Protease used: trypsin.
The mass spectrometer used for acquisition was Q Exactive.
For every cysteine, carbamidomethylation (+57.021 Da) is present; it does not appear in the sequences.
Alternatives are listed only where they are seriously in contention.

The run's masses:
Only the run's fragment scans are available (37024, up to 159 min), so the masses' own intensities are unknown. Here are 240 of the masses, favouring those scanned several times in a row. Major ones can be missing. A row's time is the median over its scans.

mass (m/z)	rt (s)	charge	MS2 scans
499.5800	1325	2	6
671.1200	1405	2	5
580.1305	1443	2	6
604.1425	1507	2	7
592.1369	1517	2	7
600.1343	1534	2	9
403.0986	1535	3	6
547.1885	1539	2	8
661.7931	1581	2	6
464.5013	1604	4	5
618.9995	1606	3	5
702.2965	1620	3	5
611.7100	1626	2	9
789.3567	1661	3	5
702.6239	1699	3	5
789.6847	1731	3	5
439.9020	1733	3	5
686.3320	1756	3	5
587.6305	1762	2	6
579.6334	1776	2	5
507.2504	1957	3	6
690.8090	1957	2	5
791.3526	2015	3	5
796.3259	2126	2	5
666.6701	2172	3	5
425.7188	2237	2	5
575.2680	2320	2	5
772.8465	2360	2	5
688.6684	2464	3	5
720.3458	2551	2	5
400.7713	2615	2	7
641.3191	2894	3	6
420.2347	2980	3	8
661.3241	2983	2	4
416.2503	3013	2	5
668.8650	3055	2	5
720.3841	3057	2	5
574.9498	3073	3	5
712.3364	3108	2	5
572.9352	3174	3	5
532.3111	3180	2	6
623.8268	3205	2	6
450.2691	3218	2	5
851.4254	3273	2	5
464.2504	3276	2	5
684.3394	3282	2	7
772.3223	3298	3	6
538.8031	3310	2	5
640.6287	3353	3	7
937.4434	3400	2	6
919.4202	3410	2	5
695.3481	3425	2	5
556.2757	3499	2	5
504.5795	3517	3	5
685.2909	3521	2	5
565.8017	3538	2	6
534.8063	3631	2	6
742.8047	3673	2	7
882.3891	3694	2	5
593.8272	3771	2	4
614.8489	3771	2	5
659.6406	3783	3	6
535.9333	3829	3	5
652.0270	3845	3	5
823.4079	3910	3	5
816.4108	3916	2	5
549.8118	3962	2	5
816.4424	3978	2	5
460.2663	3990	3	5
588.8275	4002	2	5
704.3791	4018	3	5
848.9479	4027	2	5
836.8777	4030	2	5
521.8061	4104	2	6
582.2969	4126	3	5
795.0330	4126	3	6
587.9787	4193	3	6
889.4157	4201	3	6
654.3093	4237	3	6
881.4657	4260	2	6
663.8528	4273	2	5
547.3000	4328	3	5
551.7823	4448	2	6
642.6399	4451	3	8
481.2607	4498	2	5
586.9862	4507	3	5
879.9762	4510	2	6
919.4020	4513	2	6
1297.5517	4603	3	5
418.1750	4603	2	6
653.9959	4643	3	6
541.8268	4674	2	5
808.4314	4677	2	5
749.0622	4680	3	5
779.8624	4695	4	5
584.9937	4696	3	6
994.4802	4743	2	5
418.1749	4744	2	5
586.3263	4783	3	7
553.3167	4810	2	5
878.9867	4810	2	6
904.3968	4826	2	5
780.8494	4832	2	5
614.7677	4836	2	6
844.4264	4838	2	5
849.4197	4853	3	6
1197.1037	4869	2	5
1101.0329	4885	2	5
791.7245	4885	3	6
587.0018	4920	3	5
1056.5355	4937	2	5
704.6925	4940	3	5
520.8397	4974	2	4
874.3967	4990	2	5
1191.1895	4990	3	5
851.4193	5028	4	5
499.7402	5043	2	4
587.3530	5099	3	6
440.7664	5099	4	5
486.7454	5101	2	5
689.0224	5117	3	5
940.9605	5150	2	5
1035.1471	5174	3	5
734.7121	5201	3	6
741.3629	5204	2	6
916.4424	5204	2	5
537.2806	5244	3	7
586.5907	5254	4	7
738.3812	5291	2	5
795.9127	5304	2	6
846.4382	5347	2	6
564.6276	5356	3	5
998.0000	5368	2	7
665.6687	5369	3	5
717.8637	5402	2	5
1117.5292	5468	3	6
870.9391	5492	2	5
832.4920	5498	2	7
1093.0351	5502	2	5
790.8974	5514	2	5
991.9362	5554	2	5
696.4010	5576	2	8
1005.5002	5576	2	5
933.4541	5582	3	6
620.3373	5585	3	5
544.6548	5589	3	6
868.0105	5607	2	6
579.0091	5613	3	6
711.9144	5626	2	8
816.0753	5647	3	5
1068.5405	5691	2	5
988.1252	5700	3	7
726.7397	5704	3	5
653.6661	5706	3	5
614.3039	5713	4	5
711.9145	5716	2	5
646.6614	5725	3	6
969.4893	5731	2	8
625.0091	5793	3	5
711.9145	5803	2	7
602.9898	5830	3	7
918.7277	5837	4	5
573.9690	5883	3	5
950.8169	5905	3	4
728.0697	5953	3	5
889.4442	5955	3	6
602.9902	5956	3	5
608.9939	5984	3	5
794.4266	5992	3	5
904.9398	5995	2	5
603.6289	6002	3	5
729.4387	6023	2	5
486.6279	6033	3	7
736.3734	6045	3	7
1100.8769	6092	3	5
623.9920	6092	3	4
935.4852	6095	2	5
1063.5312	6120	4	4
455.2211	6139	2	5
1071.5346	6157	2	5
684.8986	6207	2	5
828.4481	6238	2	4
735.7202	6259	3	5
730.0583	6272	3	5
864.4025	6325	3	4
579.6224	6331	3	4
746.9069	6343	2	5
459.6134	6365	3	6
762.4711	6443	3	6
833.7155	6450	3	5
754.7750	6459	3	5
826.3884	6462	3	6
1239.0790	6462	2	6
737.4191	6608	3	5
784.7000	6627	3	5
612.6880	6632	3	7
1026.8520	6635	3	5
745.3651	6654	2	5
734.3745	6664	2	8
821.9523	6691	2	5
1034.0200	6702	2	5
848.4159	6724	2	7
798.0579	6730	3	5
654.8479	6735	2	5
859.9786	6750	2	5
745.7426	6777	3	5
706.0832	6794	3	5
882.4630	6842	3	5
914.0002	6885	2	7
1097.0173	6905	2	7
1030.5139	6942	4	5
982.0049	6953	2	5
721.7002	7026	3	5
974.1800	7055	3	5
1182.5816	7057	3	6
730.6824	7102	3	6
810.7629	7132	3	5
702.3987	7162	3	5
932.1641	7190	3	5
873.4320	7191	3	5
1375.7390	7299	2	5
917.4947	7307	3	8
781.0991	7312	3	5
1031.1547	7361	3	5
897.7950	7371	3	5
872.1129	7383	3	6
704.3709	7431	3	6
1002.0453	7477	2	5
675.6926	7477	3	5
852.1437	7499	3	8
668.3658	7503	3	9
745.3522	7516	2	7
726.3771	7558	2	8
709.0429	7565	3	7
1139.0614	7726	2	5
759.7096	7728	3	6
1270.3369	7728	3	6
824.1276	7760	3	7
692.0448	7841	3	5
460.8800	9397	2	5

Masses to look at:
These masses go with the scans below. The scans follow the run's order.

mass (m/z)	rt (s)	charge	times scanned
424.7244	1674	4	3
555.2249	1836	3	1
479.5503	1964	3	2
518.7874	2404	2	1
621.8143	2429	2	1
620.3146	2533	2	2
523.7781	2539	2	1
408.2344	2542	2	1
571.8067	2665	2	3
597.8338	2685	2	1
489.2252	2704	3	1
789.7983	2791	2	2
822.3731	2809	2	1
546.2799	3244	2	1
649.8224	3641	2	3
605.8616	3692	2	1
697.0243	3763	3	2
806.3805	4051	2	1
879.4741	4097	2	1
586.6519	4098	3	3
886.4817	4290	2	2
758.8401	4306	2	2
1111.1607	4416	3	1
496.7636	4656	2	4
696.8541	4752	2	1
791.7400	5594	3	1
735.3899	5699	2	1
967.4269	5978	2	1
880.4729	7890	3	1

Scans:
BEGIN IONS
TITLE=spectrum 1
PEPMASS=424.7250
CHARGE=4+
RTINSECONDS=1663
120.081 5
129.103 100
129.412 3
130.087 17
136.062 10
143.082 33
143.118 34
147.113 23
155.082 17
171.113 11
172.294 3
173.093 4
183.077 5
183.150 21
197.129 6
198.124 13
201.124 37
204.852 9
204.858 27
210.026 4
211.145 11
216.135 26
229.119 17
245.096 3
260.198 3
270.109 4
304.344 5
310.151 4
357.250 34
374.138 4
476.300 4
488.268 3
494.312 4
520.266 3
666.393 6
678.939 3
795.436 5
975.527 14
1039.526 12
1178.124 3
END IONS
Ions assigned:
147.113: y1 +K
260.198: y2 +I
357.250: y3 +P
494.312: y4 +H
666.393: y6 +AT
795.436: y7 +E
1039.526: y9 +PM(+15.99)
520.266: y9(2+)
143.082: b2 +AA
129.103: y1-H2O
130.087: y1-NH3
476.300: y4-H2O
975.527: y9-CH4SO
488.268: y9-CH4SO(2+)
310.151: internal-ATH
374.138: internal-PM(+15.99)E
Candidate peptides:
1. AAVEASKPM(+15.99)EATHPIK (99%)

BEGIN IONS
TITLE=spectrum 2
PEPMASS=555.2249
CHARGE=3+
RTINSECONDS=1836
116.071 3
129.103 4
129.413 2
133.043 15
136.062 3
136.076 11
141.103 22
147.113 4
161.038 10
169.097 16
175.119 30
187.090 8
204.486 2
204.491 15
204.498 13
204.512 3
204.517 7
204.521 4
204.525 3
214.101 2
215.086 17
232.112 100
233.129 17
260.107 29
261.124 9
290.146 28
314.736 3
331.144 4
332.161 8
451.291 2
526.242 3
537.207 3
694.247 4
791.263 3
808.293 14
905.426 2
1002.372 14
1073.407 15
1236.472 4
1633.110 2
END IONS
Ions assigned:
175.119: y1 +R
290.146: y2 +D
694.247: y5 +CED
808.293: y6 +N
1002.372: y8 +GH
1073.407: y9 +A
537.207: y9(2+)
1236.472: y10 +Y
260.107: b2 +CV
331.144: b3 +A
791.263: y6-NH3
133.043: a1
232.112: a2
141.103: internal-AP-CO
169.097: internal-AP
233.129: internal-PY-CO
261.124: internal-PY
332.161: internal-APY
526.242: internal-PYAGH
136.076: Y immonium
Candidate peptides:
1. CVAPYAGHNCEDDR (99%)

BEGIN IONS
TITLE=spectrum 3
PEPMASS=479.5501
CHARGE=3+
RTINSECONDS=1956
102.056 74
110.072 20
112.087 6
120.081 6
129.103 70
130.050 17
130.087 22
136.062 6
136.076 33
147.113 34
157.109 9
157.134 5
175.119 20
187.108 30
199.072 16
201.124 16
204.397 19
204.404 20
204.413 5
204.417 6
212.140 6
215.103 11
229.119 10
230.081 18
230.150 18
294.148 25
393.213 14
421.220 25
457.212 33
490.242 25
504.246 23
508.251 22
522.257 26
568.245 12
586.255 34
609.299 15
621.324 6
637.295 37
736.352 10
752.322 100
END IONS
Ions assigned:
147.113: y1 +K
294.148: y2 +M(+15.99)
457.212: y3 +Y
586.255: y4 +E
421.220: b3 +RYT
508.251: b4 +S
637.295: b5 +E
752.322: b6 +D
129.103: y1-H2O
130.087: y1-NH3
230.150: y2-CH4SO
393.213: y3-CH4SO
522.257: y4-CH4SO
568.245: y4-H2O
621.324: y5-CH4SO
736.352: y6-CH4SO
490.242: b4-H2O
609.299: a5
187.108: internal-DV-CO
201.124: internal-VE-CO
215.103: internal-DV
229.119: internal-VE
102.056: E immonium
112.087: R-NH3 immonium
136.076: Y immonium
Candidate peptides:
1. RYTSEDVEYM(+15.99)K (99%)

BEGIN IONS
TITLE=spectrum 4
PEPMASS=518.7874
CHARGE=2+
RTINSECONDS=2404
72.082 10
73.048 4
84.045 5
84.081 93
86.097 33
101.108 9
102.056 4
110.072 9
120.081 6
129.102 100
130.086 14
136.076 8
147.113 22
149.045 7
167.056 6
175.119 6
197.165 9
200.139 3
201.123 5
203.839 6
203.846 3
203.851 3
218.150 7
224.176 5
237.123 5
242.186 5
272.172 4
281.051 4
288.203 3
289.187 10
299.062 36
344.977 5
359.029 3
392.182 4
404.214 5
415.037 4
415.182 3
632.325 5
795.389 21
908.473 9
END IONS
Ions assigned:
147.113: y1 +K
218.150: y2 +A
289.187: y3 +A
404.214: y4 +D
632.325: y6 +DI
795.389: y7 +Y
908.473: y8 +L
242.186: b2 +KL
129.102: y1-H2O
130.086: y1-NH3
200.139: y2-H2O
201.123: y2-NH3
224.176: b2-H2O
101.108: a1
392.182: internal-LYD
415.182: internal-DIDA
84.081: K-NH3 immonium
86.097: L/I immonium
136.076: Y immonium
Candidate peptides:
1. KLYDIDAAK (99%)

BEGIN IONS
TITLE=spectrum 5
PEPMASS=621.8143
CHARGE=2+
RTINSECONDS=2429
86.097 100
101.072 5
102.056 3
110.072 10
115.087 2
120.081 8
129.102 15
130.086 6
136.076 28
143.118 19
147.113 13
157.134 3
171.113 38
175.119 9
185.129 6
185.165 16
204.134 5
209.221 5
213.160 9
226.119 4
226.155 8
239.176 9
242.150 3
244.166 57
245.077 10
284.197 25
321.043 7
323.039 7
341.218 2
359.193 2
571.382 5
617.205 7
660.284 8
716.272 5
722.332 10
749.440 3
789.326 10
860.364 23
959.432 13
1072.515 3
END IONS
Ions assigned:
147.113: y1 +K
244.166: y2 +P
359.193: y3 +D
660.284: y6 +GED
789.326: y7 +E
860.364: y8 +A
959.432: y9 +V
1072.515: y10 +I
171.113: b2 +VA
284.197: b3 +I
129.102: y1-H2O
130.086: y1-NH3
226.155: y2-H2O
143.118: a2
157.134: internal-AI-CO
185.129: internal-AI
185.165: internal-IV-CO
213.160: internal-IV
245.077: internal-ED
86.097: L/I immonium
102.056: E immonium
Candidate peptides:
1. VAIVAEGEDDPK (99%)

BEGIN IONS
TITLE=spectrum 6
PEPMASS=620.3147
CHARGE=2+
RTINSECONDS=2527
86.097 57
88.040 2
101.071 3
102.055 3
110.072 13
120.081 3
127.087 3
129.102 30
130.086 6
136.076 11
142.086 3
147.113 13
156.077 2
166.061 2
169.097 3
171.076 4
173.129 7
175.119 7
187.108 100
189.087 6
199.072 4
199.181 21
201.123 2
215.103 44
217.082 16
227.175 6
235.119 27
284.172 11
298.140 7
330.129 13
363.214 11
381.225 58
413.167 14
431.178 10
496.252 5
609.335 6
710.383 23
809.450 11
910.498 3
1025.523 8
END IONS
Ions assigned:
147.113: y1 +K
284.172: y2 +H
381.225: y3 +P
496.252: y4 +D
609.335: y5 +L
710.383: y6 +T
809.450: y7 +V
910.498: y8 +T
1025.523: y9 +D
215.103: b2 +DV
330.129: b3 +D
431.178: b4 +T
129.102: y1-H2O
130.086: y1-NH3
363.214: y3-H2O
413.167: b4-H2O
88.040: a1
187.108: a2
173.129: internal-TV-CO
189.087: internal-DT-CO
199.072: internal-DT-H2O
201.123: internal-TV
217.082: internal-DT
235.119: internal-PH
86.097: L/I immonium
110.072: H immonium
Candidate peptides:
1. DVDTVTLDPHK (75%)
2. none of these (25%)

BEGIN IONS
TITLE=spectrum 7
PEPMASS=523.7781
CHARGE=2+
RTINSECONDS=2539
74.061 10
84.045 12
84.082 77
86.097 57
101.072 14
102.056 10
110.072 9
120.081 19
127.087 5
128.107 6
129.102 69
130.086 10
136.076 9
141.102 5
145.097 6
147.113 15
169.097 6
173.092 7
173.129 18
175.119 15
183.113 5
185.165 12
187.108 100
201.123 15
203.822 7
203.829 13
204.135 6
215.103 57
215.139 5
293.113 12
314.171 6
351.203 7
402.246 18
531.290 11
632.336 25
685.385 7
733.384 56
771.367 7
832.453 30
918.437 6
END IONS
Ions assigned:
175.119: y1 +R
402.246: y4 +GGL
531.290: y5 +E
632.336: y6 +T
733.384: y7 +T
832.453: y8 +V
215.103: b2 +DV
314.171: b3 +V
187.108: a2
173.129: internal-VT-CO
183.113: internal-VT-H2O
201.123: internal-VT
74.061: T immonium
84.045: E-H2O immonium
86.097: L/I immonium
102.056: E immonium
Candidate peptides:
1. DVVTTEGGLR (99%)

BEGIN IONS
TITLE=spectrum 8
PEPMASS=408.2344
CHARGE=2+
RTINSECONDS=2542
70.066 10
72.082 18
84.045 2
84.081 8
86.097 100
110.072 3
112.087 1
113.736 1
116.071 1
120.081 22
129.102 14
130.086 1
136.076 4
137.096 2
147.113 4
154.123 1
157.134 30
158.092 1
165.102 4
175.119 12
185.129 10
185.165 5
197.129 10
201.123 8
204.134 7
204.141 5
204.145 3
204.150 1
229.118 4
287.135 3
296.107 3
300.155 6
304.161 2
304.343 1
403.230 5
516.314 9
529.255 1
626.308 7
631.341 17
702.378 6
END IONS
Ions assigned:
175.119: y1 +R
304.161: y2 +E
403.230: y3 +V
516.314: y4 +L
631.341: y5 +D
702.378: y6 +A
185.129: b2 +LA
300.155: b3 +D
158.092: y1-NH3
287.135: y2-NH3
157.134: a2
201.123: internal-DL-CO
229.118: internal-DL
72.082: V immonium
84.045: E-H2O immonium
86.097: L/I immonium
112.087: R-NH3 immonium
Candidate peptides:
1. LADLVER (95%)

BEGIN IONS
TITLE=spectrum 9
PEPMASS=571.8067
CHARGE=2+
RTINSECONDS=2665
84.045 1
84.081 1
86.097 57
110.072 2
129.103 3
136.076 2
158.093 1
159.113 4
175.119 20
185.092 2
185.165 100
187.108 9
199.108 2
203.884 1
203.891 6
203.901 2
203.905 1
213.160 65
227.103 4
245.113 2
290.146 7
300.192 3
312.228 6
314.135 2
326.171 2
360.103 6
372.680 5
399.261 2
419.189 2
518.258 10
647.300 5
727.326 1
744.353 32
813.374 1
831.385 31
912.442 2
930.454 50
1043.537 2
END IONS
Ions assigned:
175.119: y1 +R
290.146: y2 +D
419.189: y3 +E
518.258: y4 +V
647.300: y5 +E
744.353: y6 +P
372.680: y6(2+)
831.385: y7 +S
930.454: y8 +V
1043.537: y9 +I
213.160: b2 +VI
312.228: b3 +V
399.261: b4 +S
158.093: y1-NH3
727.326: y6-NH3
813.374: y7-H2O
912.442: y8-H2O
185.165: a2
159.113: internal-VS-CO
185.092: internal-SP
187.108: internal-VS
199.108: internal-PE-CO
227.103: internal-PE
300.192: internal-IVS
314.135: internal-SPE
326.171: internal-PEV
84.045: E-H2O immonium
86.097: L/I immonium
Candidate peptides:
1. VIVSPEVEDR (99%)

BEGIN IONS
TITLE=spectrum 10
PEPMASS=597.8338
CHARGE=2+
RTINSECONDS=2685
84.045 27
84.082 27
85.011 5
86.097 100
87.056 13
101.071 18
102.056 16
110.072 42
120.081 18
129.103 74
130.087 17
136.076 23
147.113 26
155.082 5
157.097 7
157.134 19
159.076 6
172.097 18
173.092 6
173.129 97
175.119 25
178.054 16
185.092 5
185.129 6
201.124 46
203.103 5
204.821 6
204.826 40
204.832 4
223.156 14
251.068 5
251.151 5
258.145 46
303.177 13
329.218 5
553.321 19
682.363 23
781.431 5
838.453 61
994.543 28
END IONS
Ions assigned:
175.119: y1 +R
303.177: y2 +Q
553.321: y4 +HL
682.363: y5 +E
781.431: y6 +V
838.453: y7 +G
994.543: y9 +GV
201.124: b2 +SL
258.145: b3 +G
173.129: a2
129.103: internal-GV-CO
157.097: internal-GV
223.156: internal-HL-CO
251.151: internal-HL
84.045: E-H2O immonium
86.097: L/I immonium
101.071: Q immonium
102.056: E immonium
110.072: H immonium
Candidate peptides:
1. SLGVGVEHLQR (99%)

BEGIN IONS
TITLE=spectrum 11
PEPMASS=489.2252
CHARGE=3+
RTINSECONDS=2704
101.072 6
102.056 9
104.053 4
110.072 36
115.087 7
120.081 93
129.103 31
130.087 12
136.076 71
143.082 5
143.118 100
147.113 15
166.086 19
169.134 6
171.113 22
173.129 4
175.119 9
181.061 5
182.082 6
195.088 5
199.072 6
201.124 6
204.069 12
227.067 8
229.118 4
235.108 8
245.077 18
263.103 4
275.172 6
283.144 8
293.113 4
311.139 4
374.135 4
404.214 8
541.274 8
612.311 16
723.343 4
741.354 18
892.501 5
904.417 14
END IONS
Ions assigned:
147.113: y1 +K
275.172: y3 +GA
404.214: y4 +E
541.274: y5 +H
612.311: y6 +A
741.354: y7 +E
904.417: y8 +Y
171.113: b2 +AV
129.103: y1-H2O
130.087: y1-NH3
201.124: y2-NH3
723.343: y7-H2O
143.118: a2
227.067: internal-ED-H2O
229.118: internal-VE
235.108: internal-DF-CO
245.077: internal-ED
263.103: internal-DF
283.144: internal-FY-CO
293.113: internal-YE
311.139: internal-FY
102.056: E immonium
110.072: H immonium
120.081: F immonium
136.076: Y immonium
Candidate peptides:
1. AVEDFYEAHEGAK (99%)

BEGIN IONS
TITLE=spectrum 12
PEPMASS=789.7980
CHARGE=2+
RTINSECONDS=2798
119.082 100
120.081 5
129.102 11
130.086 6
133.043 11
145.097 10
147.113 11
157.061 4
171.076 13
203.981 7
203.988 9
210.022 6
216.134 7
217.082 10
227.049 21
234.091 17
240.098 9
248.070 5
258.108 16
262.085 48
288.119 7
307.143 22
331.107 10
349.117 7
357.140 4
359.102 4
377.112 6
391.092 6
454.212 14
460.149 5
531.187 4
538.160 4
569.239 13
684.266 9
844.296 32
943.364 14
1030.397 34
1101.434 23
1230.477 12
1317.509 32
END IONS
Ions assigned:
147.113: y1 +K
307.143: y2 +C
454.212: y3 +F
569.239: y4 +D
684.266: y5 +D
844.296: y6 +C
943.364: y7 +V
1030.397: y8 +S
1101.434: y9 +A
1230.477: y10 +E
1317.509: y11 +S
262.085: b2 +TC
349.117: b3 +S
129.102: y1-H2O
130.086: y1-NH3
331.107: b3-H2O
460.149: b4-H2O
531.187: b5-H2O
234.091: a2
217.082: internal-SE
248.070: internal-CS
288.119: internal-SEA
359.102: internal-CSE-H2O
377.112: internal-CSE
391.092: internal-CDD
538.160: internal-CDDF
120.081: F immonium
133.043: C(cam) immonium
Candidate peptides:
1. TCSEASVCDDFCK (99%)

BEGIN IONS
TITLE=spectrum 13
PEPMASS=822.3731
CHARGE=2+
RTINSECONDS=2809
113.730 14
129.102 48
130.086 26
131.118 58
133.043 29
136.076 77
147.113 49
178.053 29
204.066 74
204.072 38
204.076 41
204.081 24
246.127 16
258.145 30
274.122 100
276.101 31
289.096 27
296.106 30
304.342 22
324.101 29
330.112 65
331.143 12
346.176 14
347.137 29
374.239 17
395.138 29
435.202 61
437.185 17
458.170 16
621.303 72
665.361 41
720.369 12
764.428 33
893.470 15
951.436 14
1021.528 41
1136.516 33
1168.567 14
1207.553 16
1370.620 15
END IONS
Ions assigned:
147.113: y1 +K
374.239: y3 +NL
665.361: y5 +YQ
764.428: y6 +V
893.470: y7 +E
1021.528: y9 +GA
1168.567: y10 +M(+15.99)
129.102: y1-H2O
130.086: y1-NH3
330.112: b3-H2O
458.170: b4-H2O
276.101: internal-M(+15.99)GA
347.137: internal-AM(+15.99)Q
136.076: Y immonium
Candidate peptides:
1. EAM(+15.99)QM(+15.99)GAEVYQNLK (99%)

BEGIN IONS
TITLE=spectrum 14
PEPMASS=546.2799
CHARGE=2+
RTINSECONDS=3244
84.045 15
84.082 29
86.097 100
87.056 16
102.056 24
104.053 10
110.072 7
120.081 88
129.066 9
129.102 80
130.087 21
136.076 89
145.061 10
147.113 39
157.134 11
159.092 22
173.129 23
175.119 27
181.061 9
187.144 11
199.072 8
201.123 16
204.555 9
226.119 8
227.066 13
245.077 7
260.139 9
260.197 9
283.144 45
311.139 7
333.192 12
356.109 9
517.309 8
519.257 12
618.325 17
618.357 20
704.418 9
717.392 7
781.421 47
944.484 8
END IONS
Ions assigned: -
Candidate peptides: not identified

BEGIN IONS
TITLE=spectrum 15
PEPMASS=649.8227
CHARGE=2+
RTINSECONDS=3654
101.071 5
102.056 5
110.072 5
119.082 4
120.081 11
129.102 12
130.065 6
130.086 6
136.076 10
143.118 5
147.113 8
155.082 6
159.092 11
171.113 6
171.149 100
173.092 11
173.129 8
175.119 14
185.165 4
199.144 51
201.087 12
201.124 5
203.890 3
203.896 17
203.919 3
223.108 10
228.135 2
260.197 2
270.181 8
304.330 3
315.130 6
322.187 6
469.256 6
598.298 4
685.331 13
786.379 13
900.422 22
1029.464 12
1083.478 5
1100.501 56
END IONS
Ions assigned: -
Candidate peptides: none found

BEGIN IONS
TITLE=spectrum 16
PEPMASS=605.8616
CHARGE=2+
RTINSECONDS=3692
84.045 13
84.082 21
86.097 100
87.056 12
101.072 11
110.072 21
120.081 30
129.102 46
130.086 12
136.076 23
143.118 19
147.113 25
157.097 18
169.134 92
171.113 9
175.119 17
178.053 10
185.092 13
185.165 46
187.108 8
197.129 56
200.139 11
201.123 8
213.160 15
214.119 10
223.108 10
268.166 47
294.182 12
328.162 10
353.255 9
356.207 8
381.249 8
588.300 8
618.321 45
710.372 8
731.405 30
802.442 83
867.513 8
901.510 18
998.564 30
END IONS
Ions assigned:
175.119: y1 +R
618.321: y6
731.405: y7 +I
802.442: y8 +A
901.510: y9 +V
998.564: y10 +P
213.160: b2 +VI
185.165: a2
268.166: internal-PVA
381.249: internal-IPVA
84.045: E-H2O immonium
86.097: L/I immonium
Candidate peptides:
1. VIPVAIGSAVER (99%)

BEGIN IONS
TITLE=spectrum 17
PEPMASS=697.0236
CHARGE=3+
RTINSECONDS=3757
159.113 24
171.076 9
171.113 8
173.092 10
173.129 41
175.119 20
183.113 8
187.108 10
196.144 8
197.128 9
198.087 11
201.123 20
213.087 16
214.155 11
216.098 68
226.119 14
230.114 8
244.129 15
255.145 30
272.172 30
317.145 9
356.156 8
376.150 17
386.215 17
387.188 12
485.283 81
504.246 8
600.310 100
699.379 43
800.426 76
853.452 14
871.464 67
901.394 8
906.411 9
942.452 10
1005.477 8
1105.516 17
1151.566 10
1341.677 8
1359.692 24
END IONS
Ions assigned:
175.119: y1 +R
272.172: y2 +P
386.215: y3 +N
485.283: y4 +V
600.310: y5 +D
699.379: y6 +V
800.426: y7 +T
871.464: y8 +A
1359.692: y12
216.098: b2 +TN
317.145: b3 +T
942.452: b9
1105.516: b10 +Y
255.145: y2-NH3
853.452: y8-H2O
1341.677: y12-H2O
198.087: b2-H2O
356.156: b4-H2O
171.113: internal-GL
173.092: internal-AT
173.129: internal-TV-CO
183.113: internal-TV-H2O
201.123: internal-TV
213.087: internal-PD
244.129: internal-DK
376.150: internal-PDY
387.188: internal-TGLD
504.246: internal-KPDY
Candidate peptides:
1. TNTGLDKPDYLATVDVNPR (99%)

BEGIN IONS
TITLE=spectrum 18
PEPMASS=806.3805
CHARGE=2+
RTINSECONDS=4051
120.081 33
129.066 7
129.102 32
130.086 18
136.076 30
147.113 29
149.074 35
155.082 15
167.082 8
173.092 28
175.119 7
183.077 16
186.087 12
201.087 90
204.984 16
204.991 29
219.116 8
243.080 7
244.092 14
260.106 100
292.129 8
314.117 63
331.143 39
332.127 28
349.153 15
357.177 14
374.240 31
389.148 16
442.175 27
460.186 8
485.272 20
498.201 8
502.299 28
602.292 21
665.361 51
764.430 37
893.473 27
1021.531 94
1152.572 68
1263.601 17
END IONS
Against scan 13, the neutral mass is about 31.99 Da lighter. The peaks in common include that scan's y1, y3, y5, y6, y7 and y9.
Ions assigned:
147.113: y1 +K
374.240: y3 +NL
502.299: y4 +Q
665.361: y5 +Y
764.430: y6 +V
893.473: y7 +E
1021.531: y9 +GA
1152.572: y10 +M
201.087: b2 +EA
332.127: b3 +M
460.186: b4 +Q
129.102: y1-H2O
130.086: y1-NH3
485.272: y4-NH3
1263.601: y11-NH3
183.077: b2-H2O
314.117: b3-H2O
442.175: b4-H2O
173.092: a2
129.066: internal-GA
260.106: internal-MQ
292.129: internal-YQ
331.143: internal-AMQ
357.177: internal-GAEV
389.148: internal-MGAE
136.076: Y immonium
Candidate peptides:
1. EAMQMGAEVYQNLK (99%)

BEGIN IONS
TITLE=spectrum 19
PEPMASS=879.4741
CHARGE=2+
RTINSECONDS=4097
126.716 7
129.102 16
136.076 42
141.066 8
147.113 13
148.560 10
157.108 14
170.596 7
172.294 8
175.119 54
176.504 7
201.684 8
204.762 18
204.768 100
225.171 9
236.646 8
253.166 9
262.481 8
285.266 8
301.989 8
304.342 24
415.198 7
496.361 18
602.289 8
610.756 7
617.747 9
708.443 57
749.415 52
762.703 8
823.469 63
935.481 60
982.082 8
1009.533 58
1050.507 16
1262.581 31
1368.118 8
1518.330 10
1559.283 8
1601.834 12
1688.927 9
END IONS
Ions assigned:
175.119: y1 +R
749.415: y7
935.481: y9 +AD
1050.507: y10 +D
1262.581: y12 +PD
1601.834: y15 +ILL
496.361: b4
708.443: b6 +PD
823.469: b7 +D
1009.533: b9 +AD
157.108: y1-H2O
253.166: b2-NH3
Candidate peptides:
1. RILLPDDADLSSVTSR (90%)

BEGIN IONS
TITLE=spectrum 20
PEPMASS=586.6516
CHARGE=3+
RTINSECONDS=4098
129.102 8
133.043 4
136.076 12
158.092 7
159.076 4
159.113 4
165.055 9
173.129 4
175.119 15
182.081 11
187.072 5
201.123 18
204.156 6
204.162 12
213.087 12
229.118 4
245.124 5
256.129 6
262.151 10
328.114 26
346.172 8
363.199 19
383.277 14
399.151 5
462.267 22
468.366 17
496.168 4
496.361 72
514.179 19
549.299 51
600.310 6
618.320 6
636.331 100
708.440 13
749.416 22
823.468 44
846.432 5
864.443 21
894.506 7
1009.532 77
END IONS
The same neutral mass as scan 19, at another charge and at about the same time. The peaks in common include scan 19's b4, b6, b7, b9, y1 and y7.
Ions assigned:
175.119: y1 +R
262.151: y2 +S
363.199: y3 +T
462.267: y4 +V
549.299: y5 +S
636.331: y6 +S
749.416: y7 +L
864.443: y8 +D
383.277: b3 +RIL
496.361: b4 +L
708.440: b6 +PD
823.468: b7 +D
894.506: b8 +A
1009.532: b9 +D
158.092: y1-NH3
245.124: y2-NH3
346.172: y3-NH3
618.320: y6-H2O
846.432: y8-H2O
468.366: a4
159.076: internal-DA-CO
173.129: internal-LS-CO
187.072: internal-DA
201.123: internal-LS
213.087: internal-PD
229.118: internal-DL
328.114: internal-PDD
399.151: internal-PDDA
514.179: internal-PDDAD
Candidate peptides:
1. RILLPDDADLSSVTSR (99%)

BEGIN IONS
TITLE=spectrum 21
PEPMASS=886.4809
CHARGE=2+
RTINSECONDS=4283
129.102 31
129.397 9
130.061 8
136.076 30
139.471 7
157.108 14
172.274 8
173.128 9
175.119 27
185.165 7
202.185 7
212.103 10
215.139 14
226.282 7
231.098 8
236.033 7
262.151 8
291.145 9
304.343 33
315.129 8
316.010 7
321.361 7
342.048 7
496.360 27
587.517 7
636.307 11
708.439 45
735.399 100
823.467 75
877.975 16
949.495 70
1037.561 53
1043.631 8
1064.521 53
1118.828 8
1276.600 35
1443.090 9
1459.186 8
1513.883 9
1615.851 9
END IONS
Ions assigned: -
Candidate peptides: unassigned

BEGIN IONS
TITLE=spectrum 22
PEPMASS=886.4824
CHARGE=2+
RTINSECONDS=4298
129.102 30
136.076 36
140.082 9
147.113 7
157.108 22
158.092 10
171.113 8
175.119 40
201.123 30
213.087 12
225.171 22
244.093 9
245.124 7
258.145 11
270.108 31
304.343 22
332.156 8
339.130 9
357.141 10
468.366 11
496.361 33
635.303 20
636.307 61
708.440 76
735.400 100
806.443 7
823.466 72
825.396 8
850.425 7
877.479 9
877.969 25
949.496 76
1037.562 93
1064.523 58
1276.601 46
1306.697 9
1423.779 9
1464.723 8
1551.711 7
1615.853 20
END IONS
Ions assigned: -
Candidate peptides: none found

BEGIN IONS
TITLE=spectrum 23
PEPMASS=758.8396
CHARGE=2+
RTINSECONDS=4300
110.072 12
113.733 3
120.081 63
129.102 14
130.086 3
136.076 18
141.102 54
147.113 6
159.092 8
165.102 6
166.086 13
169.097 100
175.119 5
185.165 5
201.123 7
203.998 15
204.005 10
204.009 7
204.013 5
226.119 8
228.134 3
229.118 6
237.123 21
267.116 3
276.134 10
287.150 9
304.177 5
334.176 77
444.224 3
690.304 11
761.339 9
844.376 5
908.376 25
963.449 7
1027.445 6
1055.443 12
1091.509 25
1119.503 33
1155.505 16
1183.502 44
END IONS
Ions assigned:
166.086: y1 +F
237.123: y2 +A
334.176: y3 +P
304.177: b2 +FR
690.304: b5 +CPE
761.339: b6 +A
908.376: b7 +M(+15.99)
1055.443: b8 +F
1183.502: b9 +Q
444.224: y4-H2O
287.150: b2-NH3
844.376: b7-CH4SO
1119.503: b9-CH4SO
1027.445: a8
1155.505: a9
141.102: internal-PA-CO
169.097: internal-PA
226.119: internal-QP
276.134: internal-FQ
120.081: F immonium
Candidate peptides:
1. FRCPEAM(+15.99)FQPAF (99%)

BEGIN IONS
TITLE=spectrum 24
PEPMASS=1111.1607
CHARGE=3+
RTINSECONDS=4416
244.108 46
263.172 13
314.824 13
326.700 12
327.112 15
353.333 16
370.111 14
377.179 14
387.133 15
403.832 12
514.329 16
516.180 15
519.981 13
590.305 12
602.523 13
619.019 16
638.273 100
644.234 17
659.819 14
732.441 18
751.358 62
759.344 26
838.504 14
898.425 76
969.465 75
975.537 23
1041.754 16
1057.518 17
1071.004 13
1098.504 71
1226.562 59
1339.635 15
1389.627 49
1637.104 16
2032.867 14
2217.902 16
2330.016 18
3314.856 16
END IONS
Ions assigned:
377.179: y3 +SDR
638.273: y6 +SSS
751.358: y7 +L
898.425: y8 +F
969.465: y9 +A
1098.504: y10 +E
1226.562: y11 +Q
1389.627: y12 +Y
759.344: y13(2+) +Q
2032.867: y17
2330.016: y20 +PLS
244.108: b2 +GW
387.133: internal-PCE
644.234: internal-PCEEQ
Candidate peptides:
1. GWPSCATGGKPLSPCEEQYQEAFLSSSSDR (90%)

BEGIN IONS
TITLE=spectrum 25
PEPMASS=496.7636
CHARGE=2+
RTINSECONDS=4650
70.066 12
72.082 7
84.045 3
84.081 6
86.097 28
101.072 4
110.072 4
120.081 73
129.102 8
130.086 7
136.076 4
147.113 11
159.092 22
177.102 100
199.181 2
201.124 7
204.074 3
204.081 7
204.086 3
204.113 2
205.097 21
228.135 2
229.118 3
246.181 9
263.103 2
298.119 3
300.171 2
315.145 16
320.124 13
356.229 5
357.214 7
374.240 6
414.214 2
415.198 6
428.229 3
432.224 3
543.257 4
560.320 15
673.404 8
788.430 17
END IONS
Ions assigned:
147.113: y1 +K
246.181: y2 +V
374.240: y3 +Q
560.320: y4 +W
673.404: y5 +L
788.430: y6 +D
205.097: b2 +GF
320.124: b3 +D
129.102: y1-H2O
130.086: y1-NH3
356.229: y3-H2O
357.214: y3-NH3
415.198: b4-H2O
177.102: a2
201.124: internal-DL-CO
228.135: internal-QV
229.118: internal-DL
263.103: internal-FD
300.171: internal-LW
315.145: internal-WQ
414.214: internal-WQV
428.229: internal-LWQ
543.257: internal-DLWQ
72.082: V immonium
84.045: Q-NH3 immonium
84.081: K-NH3 immonium
86.097: L/I immonium
101.072: Q immonium
120.081: F immonium
159.092: W immonium
Candidate peptides:
1. GFDLWQVK (99%)

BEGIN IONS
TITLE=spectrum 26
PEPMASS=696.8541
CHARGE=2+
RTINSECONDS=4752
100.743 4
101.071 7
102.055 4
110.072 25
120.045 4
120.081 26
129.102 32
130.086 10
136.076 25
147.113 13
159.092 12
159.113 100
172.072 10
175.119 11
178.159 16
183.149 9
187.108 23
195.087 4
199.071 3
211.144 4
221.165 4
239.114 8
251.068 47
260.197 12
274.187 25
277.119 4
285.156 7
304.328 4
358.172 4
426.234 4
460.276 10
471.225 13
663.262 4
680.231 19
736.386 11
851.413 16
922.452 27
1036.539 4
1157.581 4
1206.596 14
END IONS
Ions assigned: -
Candidate peptides: unassigned

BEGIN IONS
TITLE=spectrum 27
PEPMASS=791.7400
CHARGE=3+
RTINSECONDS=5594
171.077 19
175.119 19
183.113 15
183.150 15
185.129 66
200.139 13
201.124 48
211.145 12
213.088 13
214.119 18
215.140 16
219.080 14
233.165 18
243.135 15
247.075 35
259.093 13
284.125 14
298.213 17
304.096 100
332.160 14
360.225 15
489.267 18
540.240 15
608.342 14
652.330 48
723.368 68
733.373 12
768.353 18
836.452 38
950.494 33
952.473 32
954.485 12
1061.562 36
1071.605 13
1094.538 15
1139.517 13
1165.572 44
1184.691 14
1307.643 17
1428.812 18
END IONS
Ions assigned:
360.225: y3 +NVK
489.267: y4 +E
652.330: y5 +Y
723.368: y6 +A
836.452: y7 +L
950.494: y8 +N
1307.643: y11 +EEV
1094.538: y20(2+)
185.129: b2 +AL
298.213: b3 +L
952.473: b10
284.125: internal-DPA
540.240: internal-PADANA
Candidate peptides:
1. ALLDPADANAIEEVNLAYENVK via the M+1 peak (90%)

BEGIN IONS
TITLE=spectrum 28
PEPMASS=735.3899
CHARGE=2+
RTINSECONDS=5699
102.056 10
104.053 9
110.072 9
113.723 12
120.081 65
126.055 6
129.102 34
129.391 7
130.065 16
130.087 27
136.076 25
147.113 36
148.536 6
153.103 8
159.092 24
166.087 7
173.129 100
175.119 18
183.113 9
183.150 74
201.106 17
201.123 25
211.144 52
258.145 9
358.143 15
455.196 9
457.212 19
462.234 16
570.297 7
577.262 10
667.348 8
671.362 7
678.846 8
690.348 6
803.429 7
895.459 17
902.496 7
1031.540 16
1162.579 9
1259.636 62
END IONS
Ions assigned:
147.113: y1 +K
462.234: y3 +WE
577.262: y4 +D
690.348: y5 +I
803.429: y6 +I
902.496: y7 +V
1031.540: y8 +E
1162.579: y9 +M
1259.636: y10 +P
678.846: y11(2+) +P
211.144: b2 +LP
667.348: b6
129.102: y1-H2O
130.087: y1-NH3
258.145: y2-H2O
183.150: a2
358.143: internal-PME
455.196: internal-PPME
457.212: internal-PMEV
570.297: internal-PMEVI
102.056: E immonium
104.053: M immonium
159.092: W immonium
Candidate peptides:
1. LPPMEVIIDWEK (99%)

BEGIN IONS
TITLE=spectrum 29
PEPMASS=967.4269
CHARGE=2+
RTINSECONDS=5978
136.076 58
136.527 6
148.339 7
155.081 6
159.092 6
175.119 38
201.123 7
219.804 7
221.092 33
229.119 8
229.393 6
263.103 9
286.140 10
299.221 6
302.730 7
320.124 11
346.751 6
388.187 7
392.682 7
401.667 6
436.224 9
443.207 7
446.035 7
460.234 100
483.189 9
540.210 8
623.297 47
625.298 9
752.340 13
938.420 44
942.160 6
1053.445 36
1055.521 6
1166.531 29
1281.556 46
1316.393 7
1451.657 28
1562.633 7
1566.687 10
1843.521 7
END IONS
Ions assigned:
175.119: y1 +R
460.234: y4 +PGM
623.297: y5 +Y
752.340: y6 +E
938.420: y7 +W
1053.445: y8 +D
1166.531: y9 +L
1281.556: y10 +D
1451.657: y12 +GL
1566.687: y13 +D
221.092: b2 +YG
483.189: b4 +FD
540.210: b5 +G
443.207: y4-NH3
155.081: internal-PG
201.123: internal-LD-CO
229.119: internal-LD
263.103: internal-FD
286.140: internal-DGL
320.124: internal-GFD
136.076: Y immonium
159.092: W immonium
Candidate peptides:
1. YGFDGLDLDWEYPGMR (99%)

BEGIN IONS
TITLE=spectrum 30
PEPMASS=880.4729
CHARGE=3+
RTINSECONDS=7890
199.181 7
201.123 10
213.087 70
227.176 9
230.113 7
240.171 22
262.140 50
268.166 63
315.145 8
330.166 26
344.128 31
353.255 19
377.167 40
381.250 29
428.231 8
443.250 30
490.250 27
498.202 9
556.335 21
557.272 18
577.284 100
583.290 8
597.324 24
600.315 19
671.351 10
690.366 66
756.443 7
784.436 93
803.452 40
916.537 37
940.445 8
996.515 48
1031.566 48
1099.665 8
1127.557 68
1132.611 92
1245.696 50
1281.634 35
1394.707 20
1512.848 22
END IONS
Ions assigned:
262.140: y2 +DK
377.167: y3 +D
490.250: y4 +L
577.284: y5 +S
690.366: y6 +I
803.452: y7 +L
916.537: y8 +I
1031.566: y9 +D
1132.611: y10 +T
1245.696: y11 +I
1512.848: y14 +PGL
600.315: b5
671.351: b6 +A
784.436: b7 +L
996.515: b9 +PD
1127.557: b10 +M
1281.634: b12 +PG
1394.707: b13 +L
583.290: b5-NH3
756.443: a7
199.181: internal-LI-CO
201.123: internal-IS
213.087: internal-PD
227.176: internal-LI
268.166: internal-PGL
315.145: internal-GWA
330.166: internal-ITD
344.128: internal-PDM
381.250: internal-PGLI
428.231: internal-GWAL
443.250: internal-LITD
498.202: internal-PDMPG
597.324: internal-PGLITD
Candidate peptides:
1. KVEGWALPDMPGLITDILISLDDK (99%)

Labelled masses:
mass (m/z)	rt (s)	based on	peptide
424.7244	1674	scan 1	AAVEASKPM(+15.99)EATHPIK
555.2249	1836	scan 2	CVAPYAGHNCEDDR
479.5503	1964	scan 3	RYTSEDVEYM(+15.99)K
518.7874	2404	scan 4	KLYDIDAAK
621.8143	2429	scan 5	VAIVAEGEDDPK
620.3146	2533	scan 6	DVDTVTLDPHK (uncertain)
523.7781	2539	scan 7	DVVTTEGGLR
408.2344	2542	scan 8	LADLVER
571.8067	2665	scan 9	VIVSPEVEDR
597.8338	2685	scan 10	SLGVGVEHLQR
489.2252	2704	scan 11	AVEDFYEAHEGAK
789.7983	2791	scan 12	TCSEASVCDDFCK
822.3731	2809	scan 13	EAM(+15.99)QM(+15.99)GAEVYQNLK
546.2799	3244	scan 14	unlabelled
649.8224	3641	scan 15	unlabelled
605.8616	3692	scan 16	VIPVAIGSAVER
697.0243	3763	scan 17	TNTGLDKPDYLATVDVNPR
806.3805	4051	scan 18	EAMQMGAEVYQNLK
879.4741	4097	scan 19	RILLPDDADLSSVTSR
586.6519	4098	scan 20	RILLPDDADLSSVTSR
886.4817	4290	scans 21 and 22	unlabelled
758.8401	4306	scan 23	FRCPEAM(+15.99)FQPAF
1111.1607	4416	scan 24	GWPSCATGGKPLSPCEEQYQEAFLSSSSDR
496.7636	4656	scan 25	GFDLWQVK
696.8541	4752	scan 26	unlabelled
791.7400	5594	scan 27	ALLDPADANAIEEVNLAYENVK via the M+1 peak
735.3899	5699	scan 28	LPPMEVIIDWEK
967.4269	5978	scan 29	YGFDGLDLDWEYPGMR
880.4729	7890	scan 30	KVEGWALPDMPGLITDILISLDDK